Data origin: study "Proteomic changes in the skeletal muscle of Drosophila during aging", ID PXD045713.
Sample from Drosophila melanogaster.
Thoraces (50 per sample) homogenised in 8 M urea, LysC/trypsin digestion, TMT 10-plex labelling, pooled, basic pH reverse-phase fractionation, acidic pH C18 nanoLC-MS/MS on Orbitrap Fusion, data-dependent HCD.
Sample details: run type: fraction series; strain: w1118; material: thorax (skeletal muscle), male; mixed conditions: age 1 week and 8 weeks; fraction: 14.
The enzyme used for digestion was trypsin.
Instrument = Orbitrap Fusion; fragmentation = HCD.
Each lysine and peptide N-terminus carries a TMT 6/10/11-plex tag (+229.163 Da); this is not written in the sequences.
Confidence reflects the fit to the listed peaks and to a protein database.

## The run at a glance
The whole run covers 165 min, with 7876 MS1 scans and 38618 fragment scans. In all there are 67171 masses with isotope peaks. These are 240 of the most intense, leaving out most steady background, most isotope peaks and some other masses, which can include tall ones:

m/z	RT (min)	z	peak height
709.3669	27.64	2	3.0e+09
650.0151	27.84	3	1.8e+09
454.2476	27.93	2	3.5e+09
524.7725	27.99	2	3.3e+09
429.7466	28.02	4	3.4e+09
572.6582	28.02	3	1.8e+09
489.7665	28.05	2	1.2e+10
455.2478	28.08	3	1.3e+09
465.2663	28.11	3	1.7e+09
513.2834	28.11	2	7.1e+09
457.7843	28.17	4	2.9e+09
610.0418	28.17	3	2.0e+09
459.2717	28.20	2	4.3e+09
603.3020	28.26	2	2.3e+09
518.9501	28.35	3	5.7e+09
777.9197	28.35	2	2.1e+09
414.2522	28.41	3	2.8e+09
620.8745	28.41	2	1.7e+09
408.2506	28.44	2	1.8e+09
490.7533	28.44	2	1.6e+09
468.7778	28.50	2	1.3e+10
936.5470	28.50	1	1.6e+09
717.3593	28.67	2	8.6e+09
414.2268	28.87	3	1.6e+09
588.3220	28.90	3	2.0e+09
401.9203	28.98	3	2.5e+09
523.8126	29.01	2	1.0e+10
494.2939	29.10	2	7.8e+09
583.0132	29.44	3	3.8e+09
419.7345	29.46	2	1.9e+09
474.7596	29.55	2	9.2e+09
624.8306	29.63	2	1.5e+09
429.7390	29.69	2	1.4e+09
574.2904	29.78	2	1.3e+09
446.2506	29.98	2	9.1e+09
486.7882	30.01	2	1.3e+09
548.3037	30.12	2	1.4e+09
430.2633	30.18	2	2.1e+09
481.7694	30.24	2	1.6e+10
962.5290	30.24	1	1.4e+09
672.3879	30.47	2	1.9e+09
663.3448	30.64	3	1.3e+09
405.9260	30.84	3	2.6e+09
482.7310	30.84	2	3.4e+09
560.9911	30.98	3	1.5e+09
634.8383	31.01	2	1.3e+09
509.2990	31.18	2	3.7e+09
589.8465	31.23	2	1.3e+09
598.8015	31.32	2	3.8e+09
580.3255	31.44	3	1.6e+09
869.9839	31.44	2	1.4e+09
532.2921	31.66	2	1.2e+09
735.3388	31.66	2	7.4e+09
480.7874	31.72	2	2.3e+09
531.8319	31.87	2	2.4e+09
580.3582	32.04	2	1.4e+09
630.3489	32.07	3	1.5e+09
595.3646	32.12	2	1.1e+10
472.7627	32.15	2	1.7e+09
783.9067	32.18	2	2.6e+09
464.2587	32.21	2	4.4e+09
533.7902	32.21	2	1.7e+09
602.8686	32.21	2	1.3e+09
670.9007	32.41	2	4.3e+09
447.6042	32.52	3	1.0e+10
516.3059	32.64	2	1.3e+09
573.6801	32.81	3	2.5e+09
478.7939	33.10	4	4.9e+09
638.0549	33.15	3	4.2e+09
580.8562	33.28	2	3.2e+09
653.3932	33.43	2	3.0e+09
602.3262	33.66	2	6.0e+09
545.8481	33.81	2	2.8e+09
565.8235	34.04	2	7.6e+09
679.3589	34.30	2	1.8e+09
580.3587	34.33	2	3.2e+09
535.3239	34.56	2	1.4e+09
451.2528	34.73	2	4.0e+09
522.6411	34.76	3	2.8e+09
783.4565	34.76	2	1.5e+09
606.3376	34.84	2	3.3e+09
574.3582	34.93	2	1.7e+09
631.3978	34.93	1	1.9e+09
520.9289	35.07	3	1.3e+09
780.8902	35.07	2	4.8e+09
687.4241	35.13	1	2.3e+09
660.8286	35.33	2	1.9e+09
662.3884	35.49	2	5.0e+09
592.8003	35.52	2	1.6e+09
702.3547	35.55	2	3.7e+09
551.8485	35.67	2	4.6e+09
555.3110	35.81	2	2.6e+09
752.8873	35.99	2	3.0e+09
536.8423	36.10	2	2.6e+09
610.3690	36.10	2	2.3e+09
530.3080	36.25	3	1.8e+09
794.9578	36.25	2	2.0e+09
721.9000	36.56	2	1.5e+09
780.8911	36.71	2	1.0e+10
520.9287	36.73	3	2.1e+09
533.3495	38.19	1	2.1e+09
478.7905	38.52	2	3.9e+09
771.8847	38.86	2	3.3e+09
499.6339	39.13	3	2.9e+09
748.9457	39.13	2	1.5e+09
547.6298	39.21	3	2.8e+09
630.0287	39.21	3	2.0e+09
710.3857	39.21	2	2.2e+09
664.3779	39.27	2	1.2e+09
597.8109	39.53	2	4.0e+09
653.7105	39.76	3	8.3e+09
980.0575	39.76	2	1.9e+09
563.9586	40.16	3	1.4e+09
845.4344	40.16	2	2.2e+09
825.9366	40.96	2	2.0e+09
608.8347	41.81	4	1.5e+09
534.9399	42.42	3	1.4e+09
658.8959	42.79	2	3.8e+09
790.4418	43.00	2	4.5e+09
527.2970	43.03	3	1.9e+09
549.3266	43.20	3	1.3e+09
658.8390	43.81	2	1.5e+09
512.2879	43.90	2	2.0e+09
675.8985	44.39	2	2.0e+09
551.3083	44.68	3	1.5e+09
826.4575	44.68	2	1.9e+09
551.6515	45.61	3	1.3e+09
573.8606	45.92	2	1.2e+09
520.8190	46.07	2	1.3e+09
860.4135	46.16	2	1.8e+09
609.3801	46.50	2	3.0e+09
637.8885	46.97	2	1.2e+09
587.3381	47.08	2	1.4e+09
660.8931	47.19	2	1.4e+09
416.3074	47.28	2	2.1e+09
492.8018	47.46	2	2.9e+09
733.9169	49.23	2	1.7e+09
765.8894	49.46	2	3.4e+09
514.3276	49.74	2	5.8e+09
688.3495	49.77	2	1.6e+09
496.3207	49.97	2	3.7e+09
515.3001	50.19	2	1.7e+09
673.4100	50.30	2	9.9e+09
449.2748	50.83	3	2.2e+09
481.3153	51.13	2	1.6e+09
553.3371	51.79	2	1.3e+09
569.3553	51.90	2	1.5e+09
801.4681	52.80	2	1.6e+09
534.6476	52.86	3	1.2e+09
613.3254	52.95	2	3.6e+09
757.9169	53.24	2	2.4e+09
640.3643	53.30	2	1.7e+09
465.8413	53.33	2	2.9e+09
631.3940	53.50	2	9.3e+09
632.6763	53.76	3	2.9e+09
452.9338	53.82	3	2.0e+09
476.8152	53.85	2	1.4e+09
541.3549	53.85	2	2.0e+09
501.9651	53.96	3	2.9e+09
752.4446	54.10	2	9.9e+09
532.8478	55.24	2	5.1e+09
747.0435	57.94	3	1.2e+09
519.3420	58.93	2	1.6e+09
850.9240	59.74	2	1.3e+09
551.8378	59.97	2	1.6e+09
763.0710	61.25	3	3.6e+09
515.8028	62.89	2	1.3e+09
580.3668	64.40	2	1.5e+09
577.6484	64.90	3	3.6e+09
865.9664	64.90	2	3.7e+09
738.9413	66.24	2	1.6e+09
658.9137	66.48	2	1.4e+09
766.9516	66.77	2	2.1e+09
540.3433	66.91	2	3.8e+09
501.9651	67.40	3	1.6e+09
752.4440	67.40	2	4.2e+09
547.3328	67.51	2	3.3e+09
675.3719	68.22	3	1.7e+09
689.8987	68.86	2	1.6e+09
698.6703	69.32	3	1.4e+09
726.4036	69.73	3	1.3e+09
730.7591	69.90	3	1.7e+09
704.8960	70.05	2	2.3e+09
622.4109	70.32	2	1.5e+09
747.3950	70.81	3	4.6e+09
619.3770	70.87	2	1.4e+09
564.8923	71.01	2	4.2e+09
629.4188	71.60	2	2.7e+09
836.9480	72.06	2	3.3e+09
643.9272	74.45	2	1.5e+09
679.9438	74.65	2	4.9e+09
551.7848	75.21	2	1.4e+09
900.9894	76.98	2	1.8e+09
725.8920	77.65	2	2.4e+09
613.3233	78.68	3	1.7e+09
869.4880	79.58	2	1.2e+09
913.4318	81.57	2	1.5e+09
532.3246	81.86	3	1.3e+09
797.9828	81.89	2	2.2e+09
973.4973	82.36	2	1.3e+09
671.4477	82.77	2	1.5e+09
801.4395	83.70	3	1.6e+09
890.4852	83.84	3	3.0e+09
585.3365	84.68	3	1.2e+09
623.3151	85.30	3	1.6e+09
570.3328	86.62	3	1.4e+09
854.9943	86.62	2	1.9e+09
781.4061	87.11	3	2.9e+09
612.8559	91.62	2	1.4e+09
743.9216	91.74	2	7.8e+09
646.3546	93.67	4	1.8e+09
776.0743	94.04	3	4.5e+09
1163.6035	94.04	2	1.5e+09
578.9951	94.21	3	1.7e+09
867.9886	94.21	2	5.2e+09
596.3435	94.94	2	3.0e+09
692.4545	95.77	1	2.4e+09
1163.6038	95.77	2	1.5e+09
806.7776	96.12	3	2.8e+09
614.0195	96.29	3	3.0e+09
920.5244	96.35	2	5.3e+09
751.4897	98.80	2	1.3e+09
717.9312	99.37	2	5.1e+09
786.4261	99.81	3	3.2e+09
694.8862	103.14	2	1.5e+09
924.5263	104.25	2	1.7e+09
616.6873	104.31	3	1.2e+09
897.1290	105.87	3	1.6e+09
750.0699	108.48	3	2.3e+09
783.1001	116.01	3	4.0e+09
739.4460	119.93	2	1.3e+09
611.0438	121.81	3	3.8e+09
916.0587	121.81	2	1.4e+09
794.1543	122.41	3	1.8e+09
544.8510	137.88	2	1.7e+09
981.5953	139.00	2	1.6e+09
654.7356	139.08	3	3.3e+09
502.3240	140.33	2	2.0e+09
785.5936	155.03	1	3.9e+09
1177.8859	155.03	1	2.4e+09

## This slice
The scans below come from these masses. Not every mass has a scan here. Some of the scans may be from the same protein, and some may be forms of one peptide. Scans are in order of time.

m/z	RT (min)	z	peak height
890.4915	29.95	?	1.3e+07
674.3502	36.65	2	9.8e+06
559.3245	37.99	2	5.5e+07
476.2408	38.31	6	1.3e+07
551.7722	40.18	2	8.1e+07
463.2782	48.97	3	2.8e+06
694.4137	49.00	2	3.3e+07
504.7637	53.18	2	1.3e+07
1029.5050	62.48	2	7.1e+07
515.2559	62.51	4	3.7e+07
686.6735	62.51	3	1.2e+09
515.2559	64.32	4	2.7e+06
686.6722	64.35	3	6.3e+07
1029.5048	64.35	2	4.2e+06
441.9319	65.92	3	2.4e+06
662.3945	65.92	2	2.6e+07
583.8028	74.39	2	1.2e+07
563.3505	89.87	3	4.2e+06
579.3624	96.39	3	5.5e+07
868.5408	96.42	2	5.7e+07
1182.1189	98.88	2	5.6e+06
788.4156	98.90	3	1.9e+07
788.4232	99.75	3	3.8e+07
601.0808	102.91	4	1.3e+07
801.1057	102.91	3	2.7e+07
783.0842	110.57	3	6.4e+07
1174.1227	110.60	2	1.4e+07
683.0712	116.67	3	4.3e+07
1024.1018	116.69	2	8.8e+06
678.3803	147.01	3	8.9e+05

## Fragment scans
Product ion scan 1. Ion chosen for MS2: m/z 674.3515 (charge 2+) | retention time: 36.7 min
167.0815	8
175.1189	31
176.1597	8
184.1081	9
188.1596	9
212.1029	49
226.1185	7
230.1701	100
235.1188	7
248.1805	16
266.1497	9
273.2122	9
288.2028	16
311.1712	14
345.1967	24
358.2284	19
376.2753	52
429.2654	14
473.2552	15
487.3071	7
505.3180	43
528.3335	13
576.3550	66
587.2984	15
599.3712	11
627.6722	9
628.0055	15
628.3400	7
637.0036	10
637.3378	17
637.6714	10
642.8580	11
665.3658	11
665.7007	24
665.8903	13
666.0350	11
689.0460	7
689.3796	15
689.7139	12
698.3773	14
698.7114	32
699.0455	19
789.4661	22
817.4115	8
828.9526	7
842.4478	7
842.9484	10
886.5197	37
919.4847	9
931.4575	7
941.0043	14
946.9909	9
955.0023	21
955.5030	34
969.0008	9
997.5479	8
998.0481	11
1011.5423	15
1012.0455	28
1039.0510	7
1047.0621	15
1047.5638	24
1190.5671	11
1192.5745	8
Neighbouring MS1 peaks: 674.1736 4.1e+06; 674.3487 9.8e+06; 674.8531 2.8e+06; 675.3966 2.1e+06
Call: EESLENEIR, 0.70 / something unlisted, 0.30
Source protein: Calcium/calmodulin-dependent protein kinase type 1 (CaMKI, Q7JMV3), if the peptide is right
Annotated peaks:
y1 +R: 175.1189
y2 +I: 288.2028
y4 2+ +NE: 266.1497
b5: 817.4115
b6 +N: 931.4575
intact tag: 230.1701

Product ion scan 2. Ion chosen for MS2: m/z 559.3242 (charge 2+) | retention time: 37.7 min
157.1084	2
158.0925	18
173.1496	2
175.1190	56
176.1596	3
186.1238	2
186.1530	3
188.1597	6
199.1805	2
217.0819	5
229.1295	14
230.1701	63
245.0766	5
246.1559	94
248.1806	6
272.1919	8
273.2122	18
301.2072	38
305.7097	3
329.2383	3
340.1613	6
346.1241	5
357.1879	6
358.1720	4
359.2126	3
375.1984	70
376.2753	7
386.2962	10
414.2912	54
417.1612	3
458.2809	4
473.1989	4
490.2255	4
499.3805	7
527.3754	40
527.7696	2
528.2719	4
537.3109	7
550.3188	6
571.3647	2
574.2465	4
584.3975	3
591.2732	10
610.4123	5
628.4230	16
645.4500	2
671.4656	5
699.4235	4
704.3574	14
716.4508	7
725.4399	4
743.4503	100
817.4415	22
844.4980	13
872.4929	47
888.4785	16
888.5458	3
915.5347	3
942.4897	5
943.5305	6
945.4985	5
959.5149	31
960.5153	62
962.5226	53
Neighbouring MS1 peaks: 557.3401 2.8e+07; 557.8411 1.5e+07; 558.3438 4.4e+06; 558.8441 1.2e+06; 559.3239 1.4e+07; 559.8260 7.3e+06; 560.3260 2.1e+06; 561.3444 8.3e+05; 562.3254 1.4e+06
Call: ALITDEAR, 0.99
Source protein: V-type proton ATPase subunit a (Vha100-1, Q6NLA3)
Annotated peaks:
y1 +R: 175.1190
y2 +A: 246.1559
y3 +E: 375.1984
y4 +D: 490.2255
y5 +T: 591.2732
y6 +I: 704.3574
y7 +L: 817.4415
b1 +A: 301.2072
b2 +L: 414.2912
b3 +I: 527.3754
b4 +T: 628.4230
b5 +D: 743.4503
b6 +E: 872.4929
b7 +A: 943.5305
y1-H2O: 157.1084
y1-NH3: 158.0925
y2-NH3: 229.1295
y3-H2O: 357.1879
y3-NH3: 358.1720
y4-NH3: 473.1989
y5-NH3: 574.2465
b4-H2O: 610.4123
b5-H2O: 725.4399
a1: 273.2122
a2: 386.2962
a3: 499.3805
a6: 844.4980
a7: 915.5347
parent-H2O 2+: 550.3188
TD internal: 217.0819
DE internal: 245.0766
TDE internal: 346.1241
TDEA internal: 417.1612
intact tag: 230.1701

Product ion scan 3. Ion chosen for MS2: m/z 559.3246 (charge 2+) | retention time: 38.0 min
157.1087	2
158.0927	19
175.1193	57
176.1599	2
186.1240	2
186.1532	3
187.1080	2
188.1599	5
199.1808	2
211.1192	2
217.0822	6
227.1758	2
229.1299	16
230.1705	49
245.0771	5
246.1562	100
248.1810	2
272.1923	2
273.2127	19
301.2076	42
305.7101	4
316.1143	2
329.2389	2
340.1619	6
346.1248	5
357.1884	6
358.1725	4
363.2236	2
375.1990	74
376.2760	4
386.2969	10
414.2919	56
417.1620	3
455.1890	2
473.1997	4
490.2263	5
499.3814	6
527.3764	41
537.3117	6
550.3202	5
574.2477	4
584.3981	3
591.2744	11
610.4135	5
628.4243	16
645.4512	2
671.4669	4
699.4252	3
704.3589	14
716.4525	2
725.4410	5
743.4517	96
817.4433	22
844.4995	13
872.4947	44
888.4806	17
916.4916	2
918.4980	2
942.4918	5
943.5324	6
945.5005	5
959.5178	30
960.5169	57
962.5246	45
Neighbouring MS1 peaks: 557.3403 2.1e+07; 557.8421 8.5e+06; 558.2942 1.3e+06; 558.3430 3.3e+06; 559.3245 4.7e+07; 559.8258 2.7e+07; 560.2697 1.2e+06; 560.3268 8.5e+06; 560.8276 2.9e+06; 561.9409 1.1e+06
Same precursor as scan 2 and at about the same time. Recurring here: that scan's b7, y1, y2, y3, y4, y5, y6 and y7.
Call: ALITDEAR, 0.99
Source protein: V-type proton ATPase subunit a (Vha100-1, Q6NLA3)
Annotated peaks:
y1 +R: 175.1193
y2 +A: 246.1562
y3 +E: 375.1990
y4 +D: 490.2263
y5 +T: 591.2744
y6 +I: 704.3589
y7 +L: 817.4433
b1 +A: 301.2076
b2 +L: 414.2919
b3 +I: 527.3764
b4 +T: 628.4243
b5 +D: 743.4517
b6 +E: 872.4947
b7 +A: 943.5324
y1-H2O: 157.1087
y1-NH3: 158.0927
y2-NH3: 229.1299
y3-H2O: 357.1884
y3-NH3: 358.1725
y4-NH3: 473.1997
y5-NH3: 574.2477
b4-H2O: 610.4135
b5-H2O: 725.4410
a1: 273.2127
a2: 386.2969
a3: 499.3814
a6: 844.4995
parent-H2O 2+: 550.3202
LI-CO internal: 199.1808
TD internal: 217.0822
LI internal: 227.1758
DE internal: 245.0771
DEA internal: 316.1143
TDE internal: 346.1248
TDEA internal: 417.1620
intact tag: 230.1705

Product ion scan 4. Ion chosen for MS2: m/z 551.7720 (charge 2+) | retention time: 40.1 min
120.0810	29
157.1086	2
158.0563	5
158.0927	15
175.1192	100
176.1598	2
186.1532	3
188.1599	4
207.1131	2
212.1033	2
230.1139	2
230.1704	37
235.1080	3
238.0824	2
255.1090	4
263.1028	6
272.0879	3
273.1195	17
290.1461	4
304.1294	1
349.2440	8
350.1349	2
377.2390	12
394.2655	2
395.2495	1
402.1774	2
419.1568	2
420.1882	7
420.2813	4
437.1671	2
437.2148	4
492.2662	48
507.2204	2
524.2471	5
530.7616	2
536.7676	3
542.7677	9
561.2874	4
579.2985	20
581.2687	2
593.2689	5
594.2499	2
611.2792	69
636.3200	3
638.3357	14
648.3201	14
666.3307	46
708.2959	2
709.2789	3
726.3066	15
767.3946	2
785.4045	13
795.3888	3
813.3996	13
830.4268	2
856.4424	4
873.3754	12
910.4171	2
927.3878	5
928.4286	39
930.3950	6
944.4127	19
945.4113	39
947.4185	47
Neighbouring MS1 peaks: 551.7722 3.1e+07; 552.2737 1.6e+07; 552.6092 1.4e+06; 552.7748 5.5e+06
Call: FDSSFDR, 0.99
Source protein: peptidylprolyl isomerase (Fkbp14, Q9XZ54)
Annotated peaks:
y1 +R: 175.1192
y2 +D: 290.1461
y3 +F: 437.2148
y4 +S: 524.2471
y5 +S: 611.2792
y6 +D: 726.3066
b1 +F: 377.2390
b2 +D: 492.2662
b3 +S: 579.2985
b4 +S: 666.3307
b5 +F: 813.3996
b6 +D: 928.4286
y1-H2O: 157.1086
y1-NH3: 158.0927
y2-NH3: 273.1195
y3-NH3: 420.1882
y4-NH3: 507.2204
y5-H2O: 593.2689
y5-NH3: 594.2499
y6-H2O: 708.2959
y6-NH3: 709.2789
b3-H2O: 561.2874
b4-H2O: 648.3201
b5-H2O: 795.3888
b6-H2O: 910.4171
a1: 349.2440
a4: 638.3357
a5: 785.4045
parent-H2O 2+: 542.7677
SF-CO internal: 207.1131
SF internal: 235.1080
FD internal: 263.1028
SFD internal: 350.1349
DSSF internal: 437.1671
imm. F: 120.0810
intact tag: 230.1704

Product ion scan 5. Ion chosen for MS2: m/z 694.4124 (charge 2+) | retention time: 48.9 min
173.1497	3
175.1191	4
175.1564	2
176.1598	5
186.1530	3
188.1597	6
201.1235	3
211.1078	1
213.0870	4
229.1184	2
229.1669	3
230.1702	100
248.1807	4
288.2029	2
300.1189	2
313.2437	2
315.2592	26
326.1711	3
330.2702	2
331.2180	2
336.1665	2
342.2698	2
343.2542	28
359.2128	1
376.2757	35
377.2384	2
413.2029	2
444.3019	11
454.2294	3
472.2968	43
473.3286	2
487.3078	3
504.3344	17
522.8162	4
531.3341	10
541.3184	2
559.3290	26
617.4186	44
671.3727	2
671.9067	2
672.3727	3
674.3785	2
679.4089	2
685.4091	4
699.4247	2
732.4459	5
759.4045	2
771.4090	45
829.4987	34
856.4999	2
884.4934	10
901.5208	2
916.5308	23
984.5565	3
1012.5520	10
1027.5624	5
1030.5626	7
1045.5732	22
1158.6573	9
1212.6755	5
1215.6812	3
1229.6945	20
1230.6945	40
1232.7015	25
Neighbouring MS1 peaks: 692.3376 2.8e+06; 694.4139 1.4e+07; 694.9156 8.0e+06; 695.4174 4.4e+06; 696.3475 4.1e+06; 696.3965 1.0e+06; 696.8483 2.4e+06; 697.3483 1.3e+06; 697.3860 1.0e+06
Call: IESPDLQK, 0.99
Source protein: LD21545p (cg12129, Q7JW66)
Annotated peaks:
y1 +K: 376.2757
y2 +Q: 504.3344
y3 +L: 617.4186
y4 +D: 732.4459
y5 +P: 829.4987
y6 +S: 916.5308
y7 +E: 1045.5732
b1 +I: 343.2542
b2 +E: 472.2968
b3 +S: 559.3290
b5 +PD: 771.4090
b6 +L: 884.4934
b7 +Q: 1012.5520
y2-NH3: 487.3078
y7-H2O: 1027.5624
b3-H2O: 541.3184
a1: 315.2592
a2: 444.3019
a3: 531.3341
a6: 856.4999
a7: 984.5565
parent-H2O 2+: 685.4091
DL-CO internal: 201.1235
PD internal: 213.0870
DL internal: 229.1184
SPD internal: 300.1189
PDL internal: 326.1711
SPDL internal: 413.2029
PDLQ internal: 454.2294
intact tag: 230.1702

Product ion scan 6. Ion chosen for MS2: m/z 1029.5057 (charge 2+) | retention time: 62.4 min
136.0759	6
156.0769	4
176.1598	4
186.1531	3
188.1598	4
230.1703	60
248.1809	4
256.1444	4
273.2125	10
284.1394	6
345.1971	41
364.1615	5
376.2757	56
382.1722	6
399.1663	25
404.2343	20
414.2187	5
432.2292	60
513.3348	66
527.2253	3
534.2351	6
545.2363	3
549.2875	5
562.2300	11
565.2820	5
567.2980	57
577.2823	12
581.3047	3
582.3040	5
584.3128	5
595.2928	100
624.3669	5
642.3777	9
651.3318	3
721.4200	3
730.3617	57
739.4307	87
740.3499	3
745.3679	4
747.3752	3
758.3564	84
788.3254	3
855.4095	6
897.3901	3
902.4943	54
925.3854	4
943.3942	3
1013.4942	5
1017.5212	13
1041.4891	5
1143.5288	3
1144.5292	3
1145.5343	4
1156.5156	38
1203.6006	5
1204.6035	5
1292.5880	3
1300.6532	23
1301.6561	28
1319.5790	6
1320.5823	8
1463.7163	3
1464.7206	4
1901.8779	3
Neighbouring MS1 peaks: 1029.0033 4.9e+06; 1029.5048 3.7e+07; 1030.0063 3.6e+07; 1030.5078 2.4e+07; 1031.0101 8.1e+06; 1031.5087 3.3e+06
Call: DSYYPWDYPEHK, 0.99
Source protein: RE31024p (CG3192-RB, C7LAB3)
Annotated peaks:
y1 +K: 376.2757
y2 +H: 513.3348
y3 +E: 642.3777
y4 +P: 739.4307
y5 +Y: 902.4943
y6 +D: 1017.5212
y7 +W: 1203.6006
y8 +P: 1300.6532
y9 +Y: 1463.7163
b1 +D: 345.1971
b2 +S: 432.2292
b3 +Y: 595.2928
b4 +Y: 758.3564
b5 +P: 855.4095
b6 +W: 1041.4891
b7 +D: 1156.5156
b8 +Y: 1319.5790
y3-H2O: 624.3669
y4-H2O: 721.4200
b2-H2O: 414.2187
b3-H2O: 577.2823
b4-H2O: 740.3499
a2: 404.2343
a3: 567.2980
a4: 730.3617
a6: 1013.4942
PW-CO internal: 256.1444
PW internal: 284.1394
PEH internal: 364.1615
PWD internal: 399.1663
YPEH internal: 527.2253
YPWD internal: 562.2300
PWDYPE internal: 788.3254
imm. Y: 136.0759
intact tag: 230.1703
y7 13C: 1204.6035
y8 13C: 1301.6561
b8 13C: 1320.5823
y9 13C: 1464.7206

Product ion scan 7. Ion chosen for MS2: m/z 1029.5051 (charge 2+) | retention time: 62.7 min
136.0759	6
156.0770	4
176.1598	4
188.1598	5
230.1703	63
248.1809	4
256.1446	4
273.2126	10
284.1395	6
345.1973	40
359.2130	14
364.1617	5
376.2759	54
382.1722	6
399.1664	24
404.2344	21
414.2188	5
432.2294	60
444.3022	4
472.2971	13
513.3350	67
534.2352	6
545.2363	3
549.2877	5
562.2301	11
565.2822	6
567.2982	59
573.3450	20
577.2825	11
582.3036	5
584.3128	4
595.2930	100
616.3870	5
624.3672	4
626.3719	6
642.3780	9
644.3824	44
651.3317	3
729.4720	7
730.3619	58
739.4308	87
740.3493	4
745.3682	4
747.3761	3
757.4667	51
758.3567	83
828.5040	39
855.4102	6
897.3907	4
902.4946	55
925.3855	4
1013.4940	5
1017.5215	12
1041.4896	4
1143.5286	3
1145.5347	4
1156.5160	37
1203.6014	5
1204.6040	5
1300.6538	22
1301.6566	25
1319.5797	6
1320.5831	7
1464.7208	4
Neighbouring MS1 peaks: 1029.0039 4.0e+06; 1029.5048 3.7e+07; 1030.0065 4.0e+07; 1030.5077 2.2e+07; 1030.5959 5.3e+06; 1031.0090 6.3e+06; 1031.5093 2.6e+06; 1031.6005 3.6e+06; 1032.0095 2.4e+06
Same precursor as scan 6 and at about the same time. Shared peaks include scan 6's y1, y2, y3, y4, y5, y6, y7 and y8.
Call: DSYYPWDYPEHK, 0.99
Source protein: RE31024p (CG3192-RB, C7LAB3)
Annotated peaks:
y1 +K: 376.2759
y2 +H: 513.3350
y3 +E: 642.3780
y4 +P: 739.4308
y5 +Y: 902.4946
y6 +D: 1017.5215
y7 +W: 1203.6014
y8 +P: 1300.6538
b1 +D: 345.1973
b2 +S: 432.2294
b3 +Y: 595.2930
b4 +Y: 758.3567
b5 +P: 855.4102
b6 +W: 1041.4896
b7 +D: 1156.5160
b8 +Y: 1319.5797
y3-H2O: 624.3672
b2-H2O: 414.2188
b3-H2O: 577.2825
b4-H2O: 740.3493
a2: 404.2344
a3: 567.2982
a4: 730.3619
a6: 1013.4940
PW-CO internal: 256.1446
PW internal: 284.1395
PEH internal: 364.1617
PWD internal: 399.1664
YPWD internal: 562.2301
imm. Y: 136.0759
intact tag: 230.1703
y7 13C: 1204.6040
y8 13C: 1301.6566
b8 13C: 1320.5831

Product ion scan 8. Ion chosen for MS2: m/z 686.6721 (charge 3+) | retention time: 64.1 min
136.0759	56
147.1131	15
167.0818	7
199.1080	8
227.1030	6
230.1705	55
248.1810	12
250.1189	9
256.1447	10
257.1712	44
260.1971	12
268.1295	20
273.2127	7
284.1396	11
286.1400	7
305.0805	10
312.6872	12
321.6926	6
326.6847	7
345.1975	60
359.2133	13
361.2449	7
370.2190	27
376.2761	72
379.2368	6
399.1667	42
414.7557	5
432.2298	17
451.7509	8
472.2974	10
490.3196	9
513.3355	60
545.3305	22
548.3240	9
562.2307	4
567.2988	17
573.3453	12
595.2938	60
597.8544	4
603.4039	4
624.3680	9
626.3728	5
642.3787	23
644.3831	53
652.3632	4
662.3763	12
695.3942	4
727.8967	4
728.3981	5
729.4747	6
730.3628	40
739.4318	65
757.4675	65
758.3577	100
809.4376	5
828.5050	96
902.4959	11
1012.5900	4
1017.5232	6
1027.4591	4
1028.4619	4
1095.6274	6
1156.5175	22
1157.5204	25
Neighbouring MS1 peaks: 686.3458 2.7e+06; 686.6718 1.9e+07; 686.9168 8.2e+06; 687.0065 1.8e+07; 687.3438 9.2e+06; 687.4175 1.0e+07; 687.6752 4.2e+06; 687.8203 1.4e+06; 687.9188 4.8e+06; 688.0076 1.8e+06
The same neutral mass as scan 7, at another charge. Recurring here: scan 7's b4, b7, y1, y2, y3, y4, y5 and y6.
Call: DSYYPWDYPEHK, 0.99
Source protein: RE31024p (CG3192-RB, C7LAB3)
Annotated peaks:
y1 +K: 376.2761
y2 +H: 513.3355
y2 2+: 257.1712
y3 +E: 642.3787
y3 2+: 321.6926
y4 +P: 739.4318
y4 2+: 370.2190
y5 +Y: 902.4959
y5 2+: 451.7509
y6 +D: 1017.5232
b1 +D: 345.1975
b2 +S: 432.2298
b3 +Y: 595.2938
b4 +Y: 758.3577
b7 +PWD: 1156.5175
y3-H2O: 624.3680
y3-H2O 2+: 312.6872
a3: 567.2988
a4: 730.3628
PE-CO internal: 199.1080
PE internal: 227.1030
PW-CO internal: 256.1447
PW internal: 284.1396
PWD internal: 399.1667
YPWD internal: 562.2307
imm. Y: 136.0759
intact tag: 230.1705
b7 13C: 1157.5204

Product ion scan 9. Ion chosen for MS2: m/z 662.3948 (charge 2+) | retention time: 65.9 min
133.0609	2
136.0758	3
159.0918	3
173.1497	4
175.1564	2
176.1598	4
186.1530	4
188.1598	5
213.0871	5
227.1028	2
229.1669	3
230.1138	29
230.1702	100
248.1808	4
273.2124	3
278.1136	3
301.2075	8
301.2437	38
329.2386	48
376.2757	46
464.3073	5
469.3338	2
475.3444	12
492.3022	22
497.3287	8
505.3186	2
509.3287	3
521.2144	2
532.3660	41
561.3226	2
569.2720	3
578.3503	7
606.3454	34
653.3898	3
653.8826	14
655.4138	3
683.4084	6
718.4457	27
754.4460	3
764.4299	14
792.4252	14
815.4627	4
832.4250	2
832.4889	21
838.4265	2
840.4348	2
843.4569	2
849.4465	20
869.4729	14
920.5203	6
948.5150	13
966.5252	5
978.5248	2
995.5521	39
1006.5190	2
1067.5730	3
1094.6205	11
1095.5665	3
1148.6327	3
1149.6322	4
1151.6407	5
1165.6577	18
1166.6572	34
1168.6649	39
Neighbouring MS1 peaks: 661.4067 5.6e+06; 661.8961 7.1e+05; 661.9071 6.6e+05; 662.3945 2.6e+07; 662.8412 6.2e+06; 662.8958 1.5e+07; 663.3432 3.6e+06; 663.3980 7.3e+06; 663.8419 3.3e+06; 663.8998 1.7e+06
Call: VYNWGVK, 0.99
Source protein: Prefoldin subunit 3 (mgr, Q9VGP6)
Annotated peaks:
y1 +K: 376.2757
y2 +V: 475.3444
y3 +G: 532.3660
y4 +W: 718.4457
y5 +N: 832.4889
y6 +Y: 995.5521
b1 +V: 329.2386
b2 +Y: 492.3022
b3 +N: 606.3454
b4 +W: 792.4252
b5 +G: 849.4465
b6 +V: 948.5150
y5-NH3: 815.4627
y6-NH3: 978.5248
b5-NH3: 832.4250
a1: 301.2437
a2: 464.3073
a3: 578.3503
a4: 764.4299
a6: 920.5203
parent-H2O 2+: 653.3898
parent-NH3 2+: 653.8826
YN internal: 278.1136
YNWG internal: 521.2144
imm. Y: 136.0758
imm. W: 159.0918
intact tag: 230.1702

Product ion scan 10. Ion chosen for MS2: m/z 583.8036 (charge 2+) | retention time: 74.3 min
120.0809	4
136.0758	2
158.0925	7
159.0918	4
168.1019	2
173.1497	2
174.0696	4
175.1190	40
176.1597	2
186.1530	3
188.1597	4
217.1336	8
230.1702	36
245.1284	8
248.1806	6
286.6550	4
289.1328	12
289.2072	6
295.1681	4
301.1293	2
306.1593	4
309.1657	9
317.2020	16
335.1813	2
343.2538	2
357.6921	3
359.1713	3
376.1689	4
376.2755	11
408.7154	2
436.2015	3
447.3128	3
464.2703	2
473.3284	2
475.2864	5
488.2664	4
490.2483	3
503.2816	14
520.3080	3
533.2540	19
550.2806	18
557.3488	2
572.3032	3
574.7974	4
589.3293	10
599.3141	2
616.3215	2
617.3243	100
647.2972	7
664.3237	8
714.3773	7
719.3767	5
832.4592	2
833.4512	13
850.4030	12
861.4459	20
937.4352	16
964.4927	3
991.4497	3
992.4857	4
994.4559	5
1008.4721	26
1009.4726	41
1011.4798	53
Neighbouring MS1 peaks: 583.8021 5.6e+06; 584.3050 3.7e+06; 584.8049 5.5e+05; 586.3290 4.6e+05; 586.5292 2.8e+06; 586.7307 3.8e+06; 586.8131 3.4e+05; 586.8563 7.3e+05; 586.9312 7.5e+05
Call: SWNPFMR, 0.99
Source protein: hydroxyacylglutathione hydrolase (CG4365-RC, H1UUD4)
Annotated peaks:
y1 +R: 175.1190
y2 +M: 306.1593
y4 +PF: 550.2806
y5 +N: 664.3237
y6 +W: 850.4030
b1 +S: 317.2020
b2 +W: 503.2816
b3 +N: 617.3243
b4 +P: 714.3773
b5 +F: 861.4459
b6 +M: 992.4857
y1-NH3: 158.0925
y2-NH3: 289.1328
y3-NH3: 436.2015
y4-NH3: 533.2540
y5-NH3: 647.2972
b3-H2O: 599.3141
a1: 289.2072
a2: 475.2864
a3: 589.3293
a5: 833.4512
a6: 964.4927
parent-H2O 2+: 574.7974
PF-CO internal: 217.1336
PF internal: 245.1284
WN internal: 301.1293
NPF internal: 359.1713
PFM internal: 376.1689
imm. F: 120.0809
imm. W: 159.0918
intact tag: 230.1702

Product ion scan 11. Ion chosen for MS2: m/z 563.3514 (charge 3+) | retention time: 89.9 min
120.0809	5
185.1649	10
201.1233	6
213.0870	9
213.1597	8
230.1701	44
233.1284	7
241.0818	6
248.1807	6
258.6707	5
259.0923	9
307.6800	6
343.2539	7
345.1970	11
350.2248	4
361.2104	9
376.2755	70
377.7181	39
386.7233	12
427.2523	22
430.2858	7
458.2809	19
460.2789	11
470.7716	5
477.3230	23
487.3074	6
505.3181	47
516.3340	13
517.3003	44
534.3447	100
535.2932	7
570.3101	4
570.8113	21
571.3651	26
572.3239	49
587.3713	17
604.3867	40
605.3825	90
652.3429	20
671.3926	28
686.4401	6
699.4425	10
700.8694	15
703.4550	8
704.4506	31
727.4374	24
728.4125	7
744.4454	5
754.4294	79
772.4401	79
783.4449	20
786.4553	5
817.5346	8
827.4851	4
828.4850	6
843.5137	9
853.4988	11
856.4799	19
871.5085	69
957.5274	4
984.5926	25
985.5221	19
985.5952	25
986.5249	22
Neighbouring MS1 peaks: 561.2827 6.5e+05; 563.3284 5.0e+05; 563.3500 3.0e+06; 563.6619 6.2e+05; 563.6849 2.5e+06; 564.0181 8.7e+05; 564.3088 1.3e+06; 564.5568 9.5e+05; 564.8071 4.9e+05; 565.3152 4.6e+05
Call: IGGDVTVLVAGTK, 0.99
Source protein: LD07532p (wal, Q7KLW5)
Annotated peaks:
y1 +K: 376.2755
y2 +T: 477.3230
y3 +G: 534.3447
y4 +A: 605.3825
y5 +V: 704.4506
y6 +L: 817.5346
b1 +I: 343.2539
b4 +GGD: 572.3239
b5 +V: 671.3926
b6 +T: 772.4401
b7 +V: 871.5085
b8 +L: 984.5926
y3-H2O: 516.3340
y3-H2O 2+: 258.6707
y4-H2O: 587.3713
y5-H2O: 686.4401
b6-H2O: 754.4294
b7-H2O: 853.4988
a6: 744.4454
a7: 843.5137
VL-CO internal: 185.1649
VT internal: 201.1233
VL internal: 213.1597
intact tag: 230.1701
b8 13C: 985.5952

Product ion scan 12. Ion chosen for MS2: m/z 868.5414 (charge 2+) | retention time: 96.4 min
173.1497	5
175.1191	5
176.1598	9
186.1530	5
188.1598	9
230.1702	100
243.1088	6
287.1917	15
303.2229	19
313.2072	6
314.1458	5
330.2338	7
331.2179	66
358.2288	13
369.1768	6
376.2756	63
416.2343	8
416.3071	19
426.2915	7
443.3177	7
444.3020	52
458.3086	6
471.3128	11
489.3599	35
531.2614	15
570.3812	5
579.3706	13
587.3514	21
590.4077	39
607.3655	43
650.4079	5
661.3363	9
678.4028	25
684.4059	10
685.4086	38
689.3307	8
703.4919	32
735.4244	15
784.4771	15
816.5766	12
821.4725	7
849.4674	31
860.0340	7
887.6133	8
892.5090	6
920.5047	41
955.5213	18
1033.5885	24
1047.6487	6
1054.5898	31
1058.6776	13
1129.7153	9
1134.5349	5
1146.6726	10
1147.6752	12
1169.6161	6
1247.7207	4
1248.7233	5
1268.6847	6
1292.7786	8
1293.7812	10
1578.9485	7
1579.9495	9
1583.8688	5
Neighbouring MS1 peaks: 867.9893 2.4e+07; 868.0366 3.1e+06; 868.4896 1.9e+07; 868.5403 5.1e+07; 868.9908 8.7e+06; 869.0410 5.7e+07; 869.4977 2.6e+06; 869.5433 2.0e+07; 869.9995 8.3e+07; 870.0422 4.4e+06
Call: TIYAGNAILTLK, 0.99
Source protein: LD07532p (wal, Q7KLW5)
Annotated peaks:
y1 +K: 376.2756
y2 +L: 489.3599
y3 +T: 590.4077
y4 +L: 703.4919
y5 +I: 816.5766
y6 +A: 887.6133
y8 +GN: 1058.6776
y9 +A: 1129.7153
y10 +Y: 1292.7786
b1 +T: 331.2179
b2 +I: 444.3020
b3 +Y: 607.3655
b4 +A: 678.4028
b5 +G: 735.4244
b6 +N: 849.4674
b7 +A: 920.5047
b8 +I: 1033.5885
b9 +L: 1146.6726
b10 +T: 1247.7207
b2-H2O: 426.2915
a1: 303.2229
a2: 416.3071
a3: 579.3706
a4: 650.4079
a6: 821.4725
a7: 892.5090
parent-NH3 2+: 860.0340
AGN internal: 243.1088
AGNA internal: 314.1458
intact tag: 230.1702
b9 13C: 1147.6752
b10 13C: 1248.7233
y10 13C: 1293.7812

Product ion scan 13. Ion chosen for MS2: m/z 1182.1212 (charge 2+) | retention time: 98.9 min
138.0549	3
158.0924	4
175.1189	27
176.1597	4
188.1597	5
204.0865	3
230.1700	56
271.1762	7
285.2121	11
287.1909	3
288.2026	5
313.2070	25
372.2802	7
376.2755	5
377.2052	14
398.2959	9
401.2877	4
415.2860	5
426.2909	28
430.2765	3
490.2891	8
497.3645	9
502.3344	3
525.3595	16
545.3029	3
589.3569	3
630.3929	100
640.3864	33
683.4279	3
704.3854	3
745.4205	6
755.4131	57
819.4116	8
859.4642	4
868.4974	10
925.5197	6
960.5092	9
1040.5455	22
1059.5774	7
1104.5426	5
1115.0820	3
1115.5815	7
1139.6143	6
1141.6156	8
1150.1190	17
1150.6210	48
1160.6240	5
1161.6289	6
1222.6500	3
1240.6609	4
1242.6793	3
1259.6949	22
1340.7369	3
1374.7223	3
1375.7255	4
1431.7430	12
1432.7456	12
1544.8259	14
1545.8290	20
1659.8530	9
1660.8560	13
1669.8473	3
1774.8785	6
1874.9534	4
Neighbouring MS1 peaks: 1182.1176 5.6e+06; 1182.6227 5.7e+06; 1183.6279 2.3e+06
Call: M(ox)LVDDIGDVTVTNDGATILR, 0.99
Source protein: T-complex protein 1 subunit alpha (CCT1, P12613)
Annotated peaks:
y1 +R: 175.1189
y2 +L: 288.2026
y3 +I: 401.2877
y4 +T: 502.3344
y6 +GA: 630.3929
y7 +D: 745.4205
y8 +N: 859.4642
y9 +T: 960.5092
y10 +V: 1059.5774
y11 +T: 1160.6240
y12 +V: 1259.6949
y13 +D: 1374.7223
y14 +G: 1431.7430
y15 +I: 1544.8259
y16 +D: 1659.8530
y17 +D: 1774.8785
b1 +M(ox): 377.2052
b2 +L: 490.2891
b3 +V: 589.3569
b4 +D: 704.3854
b5 +D: 819.4116
b8 +IGD: 1104.5426
y1-NH3: 158.0924
y2-NH3: 271.1762
b2-CH4SO: 426.2909
b3-CH4SO: 525.3595
b4-CH4SO: 640.3864
b5-CH4SO: 755.4131
b6-CH4SO: 868.4974
b7-CH4SO: 925.5197
b8-CH4SO: 1040.5455
b9-CH4SO: 1139.6143
b10-CH4SO: 1240.6609
b14-CH4SO: 1669.8473
parent-CH4SO 2+: 1150.1190
intact tag: 230.1700
y11 13C: 1161.6289
y13 13C: 1375.7255
y14 13C: 1432.7456
y15 13C: 1545.8290
y16 13C: 1660.8560

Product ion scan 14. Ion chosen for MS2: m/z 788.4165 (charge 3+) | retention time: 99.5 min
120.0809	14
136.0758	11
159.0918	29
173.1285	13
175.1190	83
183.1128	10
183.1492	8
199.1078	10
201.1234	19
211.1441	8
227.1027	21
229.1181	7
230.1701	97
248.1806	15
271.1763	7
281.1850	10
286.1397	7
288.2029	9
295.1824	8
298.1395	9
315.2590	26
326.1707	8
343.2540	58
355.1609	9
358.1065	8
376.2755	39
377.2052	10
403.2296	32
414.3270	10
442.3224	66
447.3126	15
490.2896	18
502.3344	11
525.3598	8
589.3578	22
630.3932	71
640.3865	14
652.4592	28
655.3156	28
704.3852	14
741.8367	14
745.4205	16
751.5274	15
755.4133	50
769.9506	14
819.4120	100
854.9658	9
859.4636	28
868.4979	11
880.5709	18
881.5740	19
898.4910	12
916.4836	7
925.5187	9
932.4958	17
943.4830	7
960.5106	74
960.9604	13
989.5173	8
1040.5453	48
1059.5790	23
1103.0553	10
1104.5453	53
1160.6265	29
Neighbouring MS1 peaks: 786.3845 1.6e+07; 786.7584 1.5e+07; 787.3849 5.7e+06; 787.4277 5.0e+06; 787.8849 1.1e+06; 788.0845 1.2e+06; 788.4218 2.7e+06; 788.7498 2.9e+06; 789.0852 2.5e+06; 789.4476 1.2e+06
Same neutral mass as scan 13, at another charge. The peaks in common include scan 13's y2, y4, y6, y7, y8, y9, y10 and y11.
Call: M(ox)LVDDIGDVTVTNDGATILR, 0.99
Source protein: T-complex protein 1 subunit alpha (CCT1, P12613)
Annotated peaks:
y1 +R: 175.1190
y2 +L: 288.2029
y4 +TI: 502.3344
y6 +GA: 630.3932
y7 +D: 745.4205
y8 +N: 859.4636
y9 +T: 960.5106
y10 +V: 1059.5790
y11 +T: 1160.6265
b1 +M(ox): 377.2052
b2 +L: 490.2896
b3 +V: 589.3578
b4 +D: 704.3852
b5 +D: 819.4120
b6 +I: 932.4958
b7 +G: 989.5173
b8 +D: 1104.5453
y2-NH3: 271.1763
y9-NH3: 943.4830
b3-CH4SO: 525.3598
b4-CH4SO: 640.3865
b5-CH4SO: 755.4133
b6-CH4SO: 868.4979
b7-CH4SO: 925.5187
b8-CH4SO: 1040.5453
VT-CO internal: 173.1285
VT-H2O internal: 183.1128
VT internal: 201.1234
DI internal: 229.1181
DIG internal: 286.1397
intact tag: 230.1701

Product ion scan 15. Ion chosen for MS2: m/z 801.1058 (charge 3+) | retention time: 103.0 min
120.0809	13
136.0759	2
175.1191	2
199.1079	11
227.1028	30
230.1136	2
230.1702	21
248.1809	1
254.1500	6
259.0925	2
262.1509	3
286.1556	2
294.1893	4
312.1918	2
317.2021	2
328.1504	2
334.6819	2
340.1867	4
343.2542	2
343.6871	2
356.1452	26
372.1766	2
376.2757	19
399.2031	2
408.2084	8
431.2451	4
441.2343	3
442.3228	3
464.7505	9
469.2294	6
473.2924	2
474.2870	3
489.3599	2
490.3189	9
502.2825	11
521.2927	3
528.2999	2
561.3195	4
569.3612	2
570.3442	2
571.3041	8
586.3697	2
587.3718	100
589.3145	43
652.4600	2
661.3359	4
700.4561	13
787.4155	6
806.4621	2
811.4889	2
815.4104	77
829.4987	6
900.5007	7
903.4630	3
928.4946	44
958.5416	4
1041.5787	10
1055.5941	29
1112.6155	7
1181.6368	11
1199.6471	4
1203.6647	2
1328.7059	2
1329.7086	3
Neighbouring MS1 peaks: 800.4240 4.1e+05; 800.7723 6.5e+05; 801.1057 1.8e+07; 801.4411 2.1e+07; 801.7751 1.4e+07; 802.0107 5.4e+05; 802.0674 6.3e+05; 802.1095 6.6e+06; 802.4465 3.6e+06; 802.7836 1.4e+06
Call: SNASPEILASFPEELPNK, 0.99
Source protein: Venom allergen-1 (scpr-A-RA, S5MFT2)
Annotated peaks:
y1 +K: 376.2757
y2 +N: 490.3189
y3 +P: 587.3718
y3 2+: 294.1893
y4 +L: 700.4561
y5 +E: 829.4987
y6 +E: 958.5416
y7 +P: 1055.5941
y7 2+: 528.2999
b1 +S: 317.2021
b2 +N: 431.2451
b3 +A: 502.2825
b4 +S: 589.3145
b6 +PE: 815.4104
b7 +I: 928.4946
b8 +L: 1041.5787
b9 +A: 1112.6155
b10 +S: 1199.6471
y2-NH3: 473.2924
y3-H2O: 569.3612
y3-NH3: 570.3442
y5-H2O: 811.4889
b4-H2O: 571.3041
b10-H2O: 1181.6368
b11-H2O: 1328.7059
a3: 474.2870
a4: 561.3195
a6: 787.4155
a7: 900.5007
PE-CO internal: 199.1079
PE internal: 227.1028
EE internal: 259.0925
PEI internal: 340.1867
PEE internal: 356.1452
EEL internal: 372.1766
PEEL internal: 469.2294
imm. F: 120.0809
intact tag: 230.1702
b11-H2O 13C: 1329.7086

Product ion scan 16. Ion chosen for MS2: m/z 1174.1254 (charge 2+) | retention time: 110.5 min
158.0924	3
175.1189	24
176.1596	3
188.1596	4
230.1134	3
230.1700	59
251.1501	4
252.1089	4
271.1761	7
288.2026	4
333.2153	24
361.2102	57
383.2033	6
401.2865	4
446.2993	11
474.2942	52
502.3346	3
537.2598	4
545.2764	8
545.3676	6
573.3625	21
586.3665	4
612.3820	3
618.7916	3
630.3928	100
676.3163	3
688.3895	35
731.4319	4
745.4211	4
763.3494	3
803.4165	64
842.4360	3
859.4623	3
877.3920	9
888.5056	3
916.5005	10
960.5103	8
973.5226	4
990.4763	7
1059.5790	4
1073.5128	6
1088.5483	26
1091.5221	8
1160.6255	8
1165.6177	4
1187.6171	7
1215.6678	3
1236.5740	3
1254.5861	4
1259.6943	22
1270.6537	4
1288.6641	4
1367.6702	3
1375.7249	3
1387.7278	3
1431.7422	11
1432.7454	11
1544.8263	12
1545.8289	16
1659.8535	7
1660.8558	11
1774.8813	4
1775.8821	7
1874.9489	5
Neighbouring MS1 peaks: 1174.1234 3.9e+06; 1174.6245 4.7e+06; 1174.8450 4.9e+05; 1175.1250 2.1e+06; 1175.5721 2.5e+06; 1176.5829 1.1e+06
Compared with scan 14, the neutral mass is about 15.99 Da lighter. Recurring here: scan 14's y2, y4, y6, y7, y8, y9, y10 and y11. Shifted by that mass: scan 14's b1 to 361.2102, b2 to 474.2942, b3 to 573.3625, b4 to 688.3895, b5 to 803.4165.
Call: MLVDDIGDVTVTNDGATILR, 0.99
Source protein: T-complex protein 1 subunit alpha (CCT1, P12613)
Annotated peaks:
y1 +R: 175.1189
y2 +L: 288.2026
y3 +I: 401.2865
y4 +T: 502.3346
y6 +GA: 630.3928
y7 +D: 745.4211
y8 +N: 859.4623
y9 +T: 960.5103
y10 +V: 1059.5790
y11 +T: 1160.6255
y12 +V: 1259.6943
y14 +GD: 1431.7422
y15 +I: 1544.8263
y16 +D: 1659.8535
b1 +M: 361.2102
b2 +L: 474.2942
b3 +V: 573.3625
b4 +D: 688.3895
b5 +D: 803.4165
b6 +I: 916.5005
b7 +G: 973.5226
b8 +D: 1088.5483
b9 +V: 1187.6171
b10 +T: 1288.6641
b11 +V: 1387.7278
b15: 1774.8813
y1-NH3: 158.0924
y2-NH3: 271.1761
y6-H2O: 612.3820
y8-NH3: 842.4360
b10-H2O: 1270.6537
a1: 333.2153
a2: 446.2993
a3: 545.3676
a6: 888.5056
parent-NH3 2+: 1165.6177
GAT internal: 230.1134
intact tag: 230.1700
y14 13C: 1432.7454
y15 13C: 1545.8289
y16 13C: 1660.8558
b15 13C: 1775.8821

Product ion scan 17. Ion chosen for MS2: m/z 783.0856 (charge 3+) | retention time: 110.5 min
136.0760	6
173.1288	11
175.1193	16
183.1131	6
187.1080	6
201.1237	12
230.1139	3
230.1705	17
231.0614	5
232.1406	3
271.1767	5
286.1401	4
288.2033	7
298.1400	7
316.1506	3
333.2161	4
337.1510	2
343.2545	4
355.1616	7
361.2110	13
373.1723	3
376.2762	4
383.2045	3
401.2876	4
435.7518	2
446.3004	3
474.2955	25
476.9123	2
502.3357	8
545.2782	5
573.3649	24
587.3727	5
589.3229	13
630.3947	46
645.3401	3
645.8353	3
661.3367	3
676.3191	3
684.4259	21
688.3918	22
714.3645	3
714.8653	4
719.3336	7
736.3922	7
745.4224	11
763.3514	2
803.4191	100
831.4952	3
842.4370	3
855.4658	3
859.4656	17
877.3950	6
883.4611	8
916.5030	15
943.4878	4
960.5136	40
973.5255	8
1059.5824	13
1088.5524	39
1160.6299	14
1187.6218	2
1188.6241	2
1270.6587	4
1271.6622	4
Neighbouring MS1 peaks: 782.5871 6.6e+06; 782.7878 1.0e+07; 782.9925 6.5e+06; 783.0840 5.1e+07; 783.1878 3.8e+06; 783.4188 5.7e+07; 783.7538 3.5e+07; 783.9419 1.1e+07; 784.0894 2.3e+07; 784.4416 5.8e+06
Same neutral mass as scan 16, in a different charge state and at about the same time. Shared peaks include that scan's y3, y4, y6, y7, y8, y9, y10 and y11.
Call: MLVDDIGDVTVTNDGATILR, 0.99
Source protein: T-complex protein 1 subunit alpha (CCT1, P12613)
Annotated peaks:
y1 +R: 175.1193
y2 +L: 288.2033
y3 +I: 401.2876
y4 +T: 502.3357
y6 +GA: 630.3947
y7 +D: 745.4224
y8 +N: 859.4656
y9 +T: 960.5136
y10 +V: 1059.5824
y11 +T: 1160.6299
b1 +M: 361.2110
b2 +L: 474.2955
b3 +V: 573.3649
b4 +D: 688.3918
b5 +D: 803.4191
b6 +I: 916.5030
b7 +G: 973.5255
b8 +D: 1088.5524
b9 +V: 1187.6218
y2-NH3: 271.1767
y8-NH3: 842.4370
y9-NH3: 943.4878
b10-H2O: 1270.6587
a1: 333.2161
a2: 446.3004
VT-CO internal: 173.1288
VT-H2O internal: 183.1131
VT internal: 201.1237
GAT internal: 230.1139
DD internal: 231.0614
DIG internal: 286.1401
DVT-H2O internal: 298.1400
DVT internal: 316.1506
GDVT internal: 373.1723
intact tag: 230.1705
b9 13C: 1188.6241
b10-H2O 13C: 1271.6622
Probable co-eluting peptide: LMDFFPPNK (2+, m/z 783.94): y1 376.2762, y3 587.3727, b3 589.3229, y4 684.4259, b4 736.3922, y5 831.4952, b5 883.4611

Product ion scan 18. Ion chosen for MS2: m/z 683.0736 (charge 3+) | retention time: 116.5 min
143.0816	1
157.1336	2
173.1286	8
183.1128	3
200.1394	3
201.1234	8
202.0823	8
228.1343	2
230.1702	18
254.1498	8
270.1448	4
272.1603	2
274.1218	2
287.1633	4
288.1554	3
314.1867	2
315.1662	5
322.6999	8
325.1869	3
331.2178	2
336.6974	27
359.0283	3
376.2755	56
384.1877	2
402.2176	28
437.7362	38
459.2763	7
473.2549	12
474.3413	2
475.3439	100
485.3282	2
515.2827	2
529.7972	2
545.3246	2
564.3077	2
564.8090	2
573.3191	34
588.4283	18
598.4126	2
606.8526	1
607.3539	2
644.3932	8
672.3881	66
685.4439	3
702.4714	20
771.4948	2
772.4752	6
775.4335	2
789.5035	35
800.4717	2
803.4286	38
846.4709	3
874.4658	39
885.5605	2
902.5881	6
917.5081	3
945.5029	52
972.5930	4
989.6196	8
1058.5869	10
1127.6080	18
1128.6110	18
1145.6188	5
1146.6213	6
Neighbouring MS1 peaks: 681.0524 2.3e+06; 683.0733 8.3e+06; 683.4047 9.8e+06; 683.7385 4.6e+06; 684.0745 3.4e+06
Call: TQNVMAALSISNIVK, 0.99
Source protein: T-complex protein 1 subunit alpha (CCT1, P12613)
Annotated peaks:
y1 +K: 376.2755
y2 +V: 475.3439
y3 +I: 588.4283
y4 +N: 702.4714
y5 +S: 789.5035
y6 +I: 902.5881
y7 +S: 989.6196
b1 +T: 331.2178
b2 +Q: 459.2763
b3 +N: 573.3191
b4 +V: 672.3881
b5 +M: 803.4286
b6 +A: 874.4658
b7 +A: 945.5029
b8 +L: 1058.5869
b9 +S: 1145.6188
y4-NH3: 685.4439
y5-H2O: 771.4948
y5-NH3: 772.4752
y6-NH3: 885.5605
y7-NH3: 972.5930
b9-H2O: 1127.6080
a3: 545.3246
a4: 644.3932
a5: 775.4335
a6: 846.4709
a7: 917.5081
AA internal: 143.0816
LS-CO internal: 173.1286
LS-H2O internal: 183.1128
NI-CO internal: 200.1394
LS internal: 201.1234
SN internal: 202.0823
NI internal: 228.1343
ALS-H2O internal: 254.1498
SIS-H2O internal: 270.1448
ALS internal: 272.1603
MAA internal: 274.1218
SIS internal: 288.1554
ISN internal: 315.1662
intact tag: 230.1702
b9-H2O 13C: 1128.6110
b9 13C: 1146.6213

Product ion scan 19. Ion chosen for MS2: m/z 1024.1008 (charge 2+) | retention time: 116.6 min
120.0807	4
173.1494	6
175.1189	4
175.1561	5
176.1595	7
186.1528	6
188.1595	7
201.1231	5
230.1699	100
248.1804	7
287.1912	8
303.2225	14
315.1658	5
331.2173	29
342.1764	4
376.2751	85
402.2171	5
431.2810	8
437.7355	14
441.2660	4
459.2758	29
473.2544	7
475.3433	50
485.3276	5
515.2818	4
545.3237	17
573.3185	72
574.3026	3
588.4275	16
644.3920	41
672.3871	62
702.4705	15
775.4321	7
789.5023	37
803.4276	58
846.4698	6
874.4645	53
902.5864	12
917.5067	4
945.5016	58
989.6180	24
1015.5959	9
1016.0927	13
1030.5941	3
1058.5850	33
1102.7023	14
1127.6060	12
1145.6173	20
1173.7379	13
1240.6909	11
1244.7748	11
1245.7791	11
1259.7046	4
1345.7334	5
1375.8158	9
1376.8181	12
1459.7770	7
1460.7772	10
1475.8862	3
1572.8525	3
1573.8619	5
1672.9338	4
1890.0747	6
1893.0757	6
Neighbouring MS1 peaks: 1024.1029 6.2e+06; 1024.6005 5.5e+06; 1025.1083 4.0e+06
The same neutral mass as scan 18, at another charge and at about the same time. The peaks in common include scan 18's b9, y1, y2, y3, y4, y5, y6 and y7.
Call: TQNVMAALSISNIVK, 0.99
Source protein: T-complex protein 1 subunit alpha (CCT1, P12613)
Annotated peaks:
y1 +K: 376.2751
y2 +V: 475.3433
y3 +I: 588.4275
y4 +N: 702.4705
y5 +S: 789.5023
y6 +I: 902.5864
y7 +S: 989.6180
y8 +L: 1102.7023
y9 +A: 1173.7379
y10 +A: 1244.7748
y11 +M: 1375.8158
b1 +T: 331.2173
b2 +Q: 459.2758
b3 +N: 573.3185
b4 +V: 672.3871
b5 +M: 803.4276
b6 +A: 874.4645
b7 +A: 945.5016
b8 +L: 1058.5850
b9 +S: 1145.6173
b11 +IS: 1345.7334
b12 +N: 1459.7770
b13 +I: 1572.8525
b2-H2O: 441.2660
b9-H2O: 1127.6060
b10-H2O: 1240.6909
a1: 303.2225
a2: 431.2810
a3: 545.3237
a4: 644.3920
a5: 775.4321
a6: 846.4698
a7: 917.5067
a8: 1030.5941
parent-NH3 2+: 1015.5959
LS internal: 201.1231
ISN internal: 315.1658
QNV internal: 342.1764
intact tag: 230.1699
parent-NH3 2+ 13C: 1016.0927
y10 13C: 1245.7791
y11 13C: 1376.8181
b12 13C: 1460.7772
b13 13C: 1573.8619

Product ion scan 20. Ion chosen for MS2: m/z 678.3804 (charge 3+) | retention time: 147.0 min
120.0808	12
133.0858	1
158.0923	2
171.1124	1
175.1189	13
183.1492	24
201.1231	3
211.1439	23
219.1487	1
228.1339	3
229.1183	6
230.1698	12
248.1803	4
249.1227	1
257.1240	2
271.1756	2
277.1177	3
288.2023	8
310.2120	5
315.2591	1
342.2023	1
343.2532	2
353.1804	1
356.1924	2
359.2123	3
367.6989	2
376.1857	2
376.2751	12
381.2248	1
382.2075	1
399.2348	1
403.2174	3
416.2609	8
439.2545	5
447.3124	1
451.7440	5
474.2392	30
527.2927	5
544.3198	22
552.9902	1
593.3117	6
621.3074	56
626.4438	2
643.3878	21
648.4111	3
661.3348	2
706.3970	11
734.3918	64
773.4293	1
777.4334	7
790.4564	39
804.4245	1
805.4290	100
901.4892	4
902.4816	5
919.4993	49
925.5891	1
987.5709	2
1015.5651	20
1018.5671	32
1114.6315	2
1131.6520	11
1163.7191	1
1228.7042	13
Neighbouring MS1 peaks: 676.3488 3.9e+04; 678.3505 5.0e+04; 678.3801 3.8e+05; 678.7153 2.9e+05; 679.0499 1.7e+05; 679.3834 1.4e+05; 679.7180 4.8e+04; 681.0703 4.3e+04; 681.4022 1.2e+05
Call: EDFLAPLVEFVQQLR, 0.99
Source protein: FI07760p (B5RJ80)
Annotated peaks:
y1 +R: 175.1189
y2 +L: 288.2023
y3 +Q: 416.2609
y4 +Q: 544.3198
y5 +V: 643.3878
y6 +F: 790.4564
y7 +E: 919.4993
y8 +V: 1018.5671
y9 +L: 1131.6520
y10 +P: 1228.7042
b1 +E: 359.2123
b2 +D: 474.2392
b3 +F: 621.3074
b4 +L: 734.3918
b5 +A: 805.4290
b6 +P: 902.4816
b7 +L: 1015.5651
b8 +V: 1114.6315
y1-NH3: 158.0923
y2-NH3: 271.1756
y3-NH3: 399.2348
y4-NH3: 527.2927
y6-NH3: 773.4293
y7-H2O: 901.4892
y7-NH3 2+: 451.7440
a3: 593.3117
a4: 706.3970
a5: 777.4334
a7: 987.5709
PL-CO internal: 183.1492
VE-CO internal: 201.1231
PL internal: 211.1439
VQ internal: 228.1339
VE internal: 229.1183
EF-CO internal: 249.1227
QQ internal: 257.1240
EF internal: 277.1177
PLV internal: 310.2120
LVE internal: 342.2023
VQQ internal: 356.1924
DFL internal: 376.1857
PLVE internal: 439.2545
imm. F: 120.0808
intact tag: 230.1698

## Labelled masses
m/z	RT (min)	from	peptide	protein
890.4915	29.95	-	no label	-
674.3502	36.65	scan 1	EESLENEIR (uncertain)	CaMKI, if the peptide is right
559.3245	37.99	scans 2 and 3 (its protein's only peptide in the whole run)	ALITDEAR	Vha100-1 (rests on one peptide)
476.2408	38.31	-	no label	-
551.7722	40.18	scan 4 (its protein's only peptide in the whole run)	FDSSFDR	Fkbp14 (rests on one peptide)
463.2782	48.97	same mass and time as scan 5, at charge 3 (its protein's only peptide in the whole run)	IESPDLQK	LD21545p (Q7JW66) (rests on one peptide)
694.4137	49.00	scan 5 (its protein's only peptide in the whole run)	IESPDLQK	LD21545p (Q7JW66) (rests on one peptide)
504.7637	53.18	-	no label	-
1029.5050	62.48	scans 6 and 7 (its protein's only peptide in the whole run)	DSYYPWDYPEHK	RE31024p (C7LAB3) (rests on one peptide)
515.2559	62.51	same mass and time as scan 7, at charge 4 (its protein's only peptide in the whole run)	DSYYPWDYPEHK	RE31024p (C7LAB3) (rests on one peptide)
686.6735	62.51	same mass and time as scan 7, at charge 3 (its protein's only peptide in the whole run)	DSYYPWDYPEHK	RE31024p (C7LAB3) (rests on one peptide)
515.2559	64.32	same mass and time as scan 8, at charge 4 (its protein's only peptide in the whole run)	DSYYPWDYPEHK	RE31024p (C7LAB3) (rests on one peptide)
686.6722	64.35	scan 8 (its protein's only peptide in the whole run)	DSYYPWDYPEHK	RE31024p (C7LAB3) (rests on one peptide)
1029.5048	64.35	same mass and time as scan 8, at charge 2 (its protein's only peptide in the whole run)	DSYYPWDYPEHK	RE31024p (C7LAB3) (rests on one peptide)
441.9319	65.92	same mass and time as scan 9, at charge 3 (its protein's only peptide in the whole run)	VYNWGVK	mgr (rests on one peptide)
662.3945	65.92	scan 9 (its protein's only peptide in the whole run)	VYNWGVK	mgr (rests on one peptide)
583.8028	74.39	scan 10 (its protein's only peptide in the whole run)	SWNPFMR	hydroxyacylglutathione hydrolase (H1UUD4) (rests on one peptide)
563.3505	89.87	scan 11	IGGDVTVLVAGTK	wal
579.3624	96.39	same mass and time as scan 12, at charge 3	TIYAGNAILTLK	wal
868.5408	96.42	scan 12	TIYAGNAILTLK	wal
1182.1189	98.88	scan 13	M(ox)LVDDIGDVTVTNDGATILR	CCT1
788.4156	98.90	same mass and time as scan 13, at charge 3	M(ox)LVDDIGDVTVTNDGATILR	CCT1
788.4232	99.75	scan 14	M(ox)LVDDIGDVTVTNDGATILR	CCT1
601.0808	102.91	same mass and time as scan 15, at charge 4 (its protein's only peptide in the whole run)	SNASPEILASFPEELPNK	scpr-A-RA (rests on one peptide)
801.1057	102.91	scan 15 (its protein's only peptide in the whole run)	SNASPEILASFPEELPNK	scpr-A-RA (rests on one peptide)
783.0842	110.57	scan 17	MLVDDIGDVTVTNDGATILR	CCT1
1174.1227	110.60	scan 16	MLVDDIGDVTVTNDGATILR	CCT1
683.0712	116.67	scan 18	TQNVMAALSISNIVK	CCT1
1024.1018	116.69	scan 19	TQNVMAALSISNIVK	CCT1
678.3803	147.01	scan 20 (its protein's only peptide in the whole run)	EDFLAPLVEFVQQLR	FI07760p (B5RJ80) (rests on one peptide)

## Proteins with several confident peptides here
- Scans 11 and 12: 2 peptides of LD07532p (wal, Q7KLW5). These scans cover residues 56-68 and 156-167 of its 340 residues.
- Scans 13, 14, 16, 17, 18 and 19: 2 peptides of T-complex protein 1 subunit alpha (CCT1, P12613). These scans cover residues 22-36 and 47-66 of its 557 residues.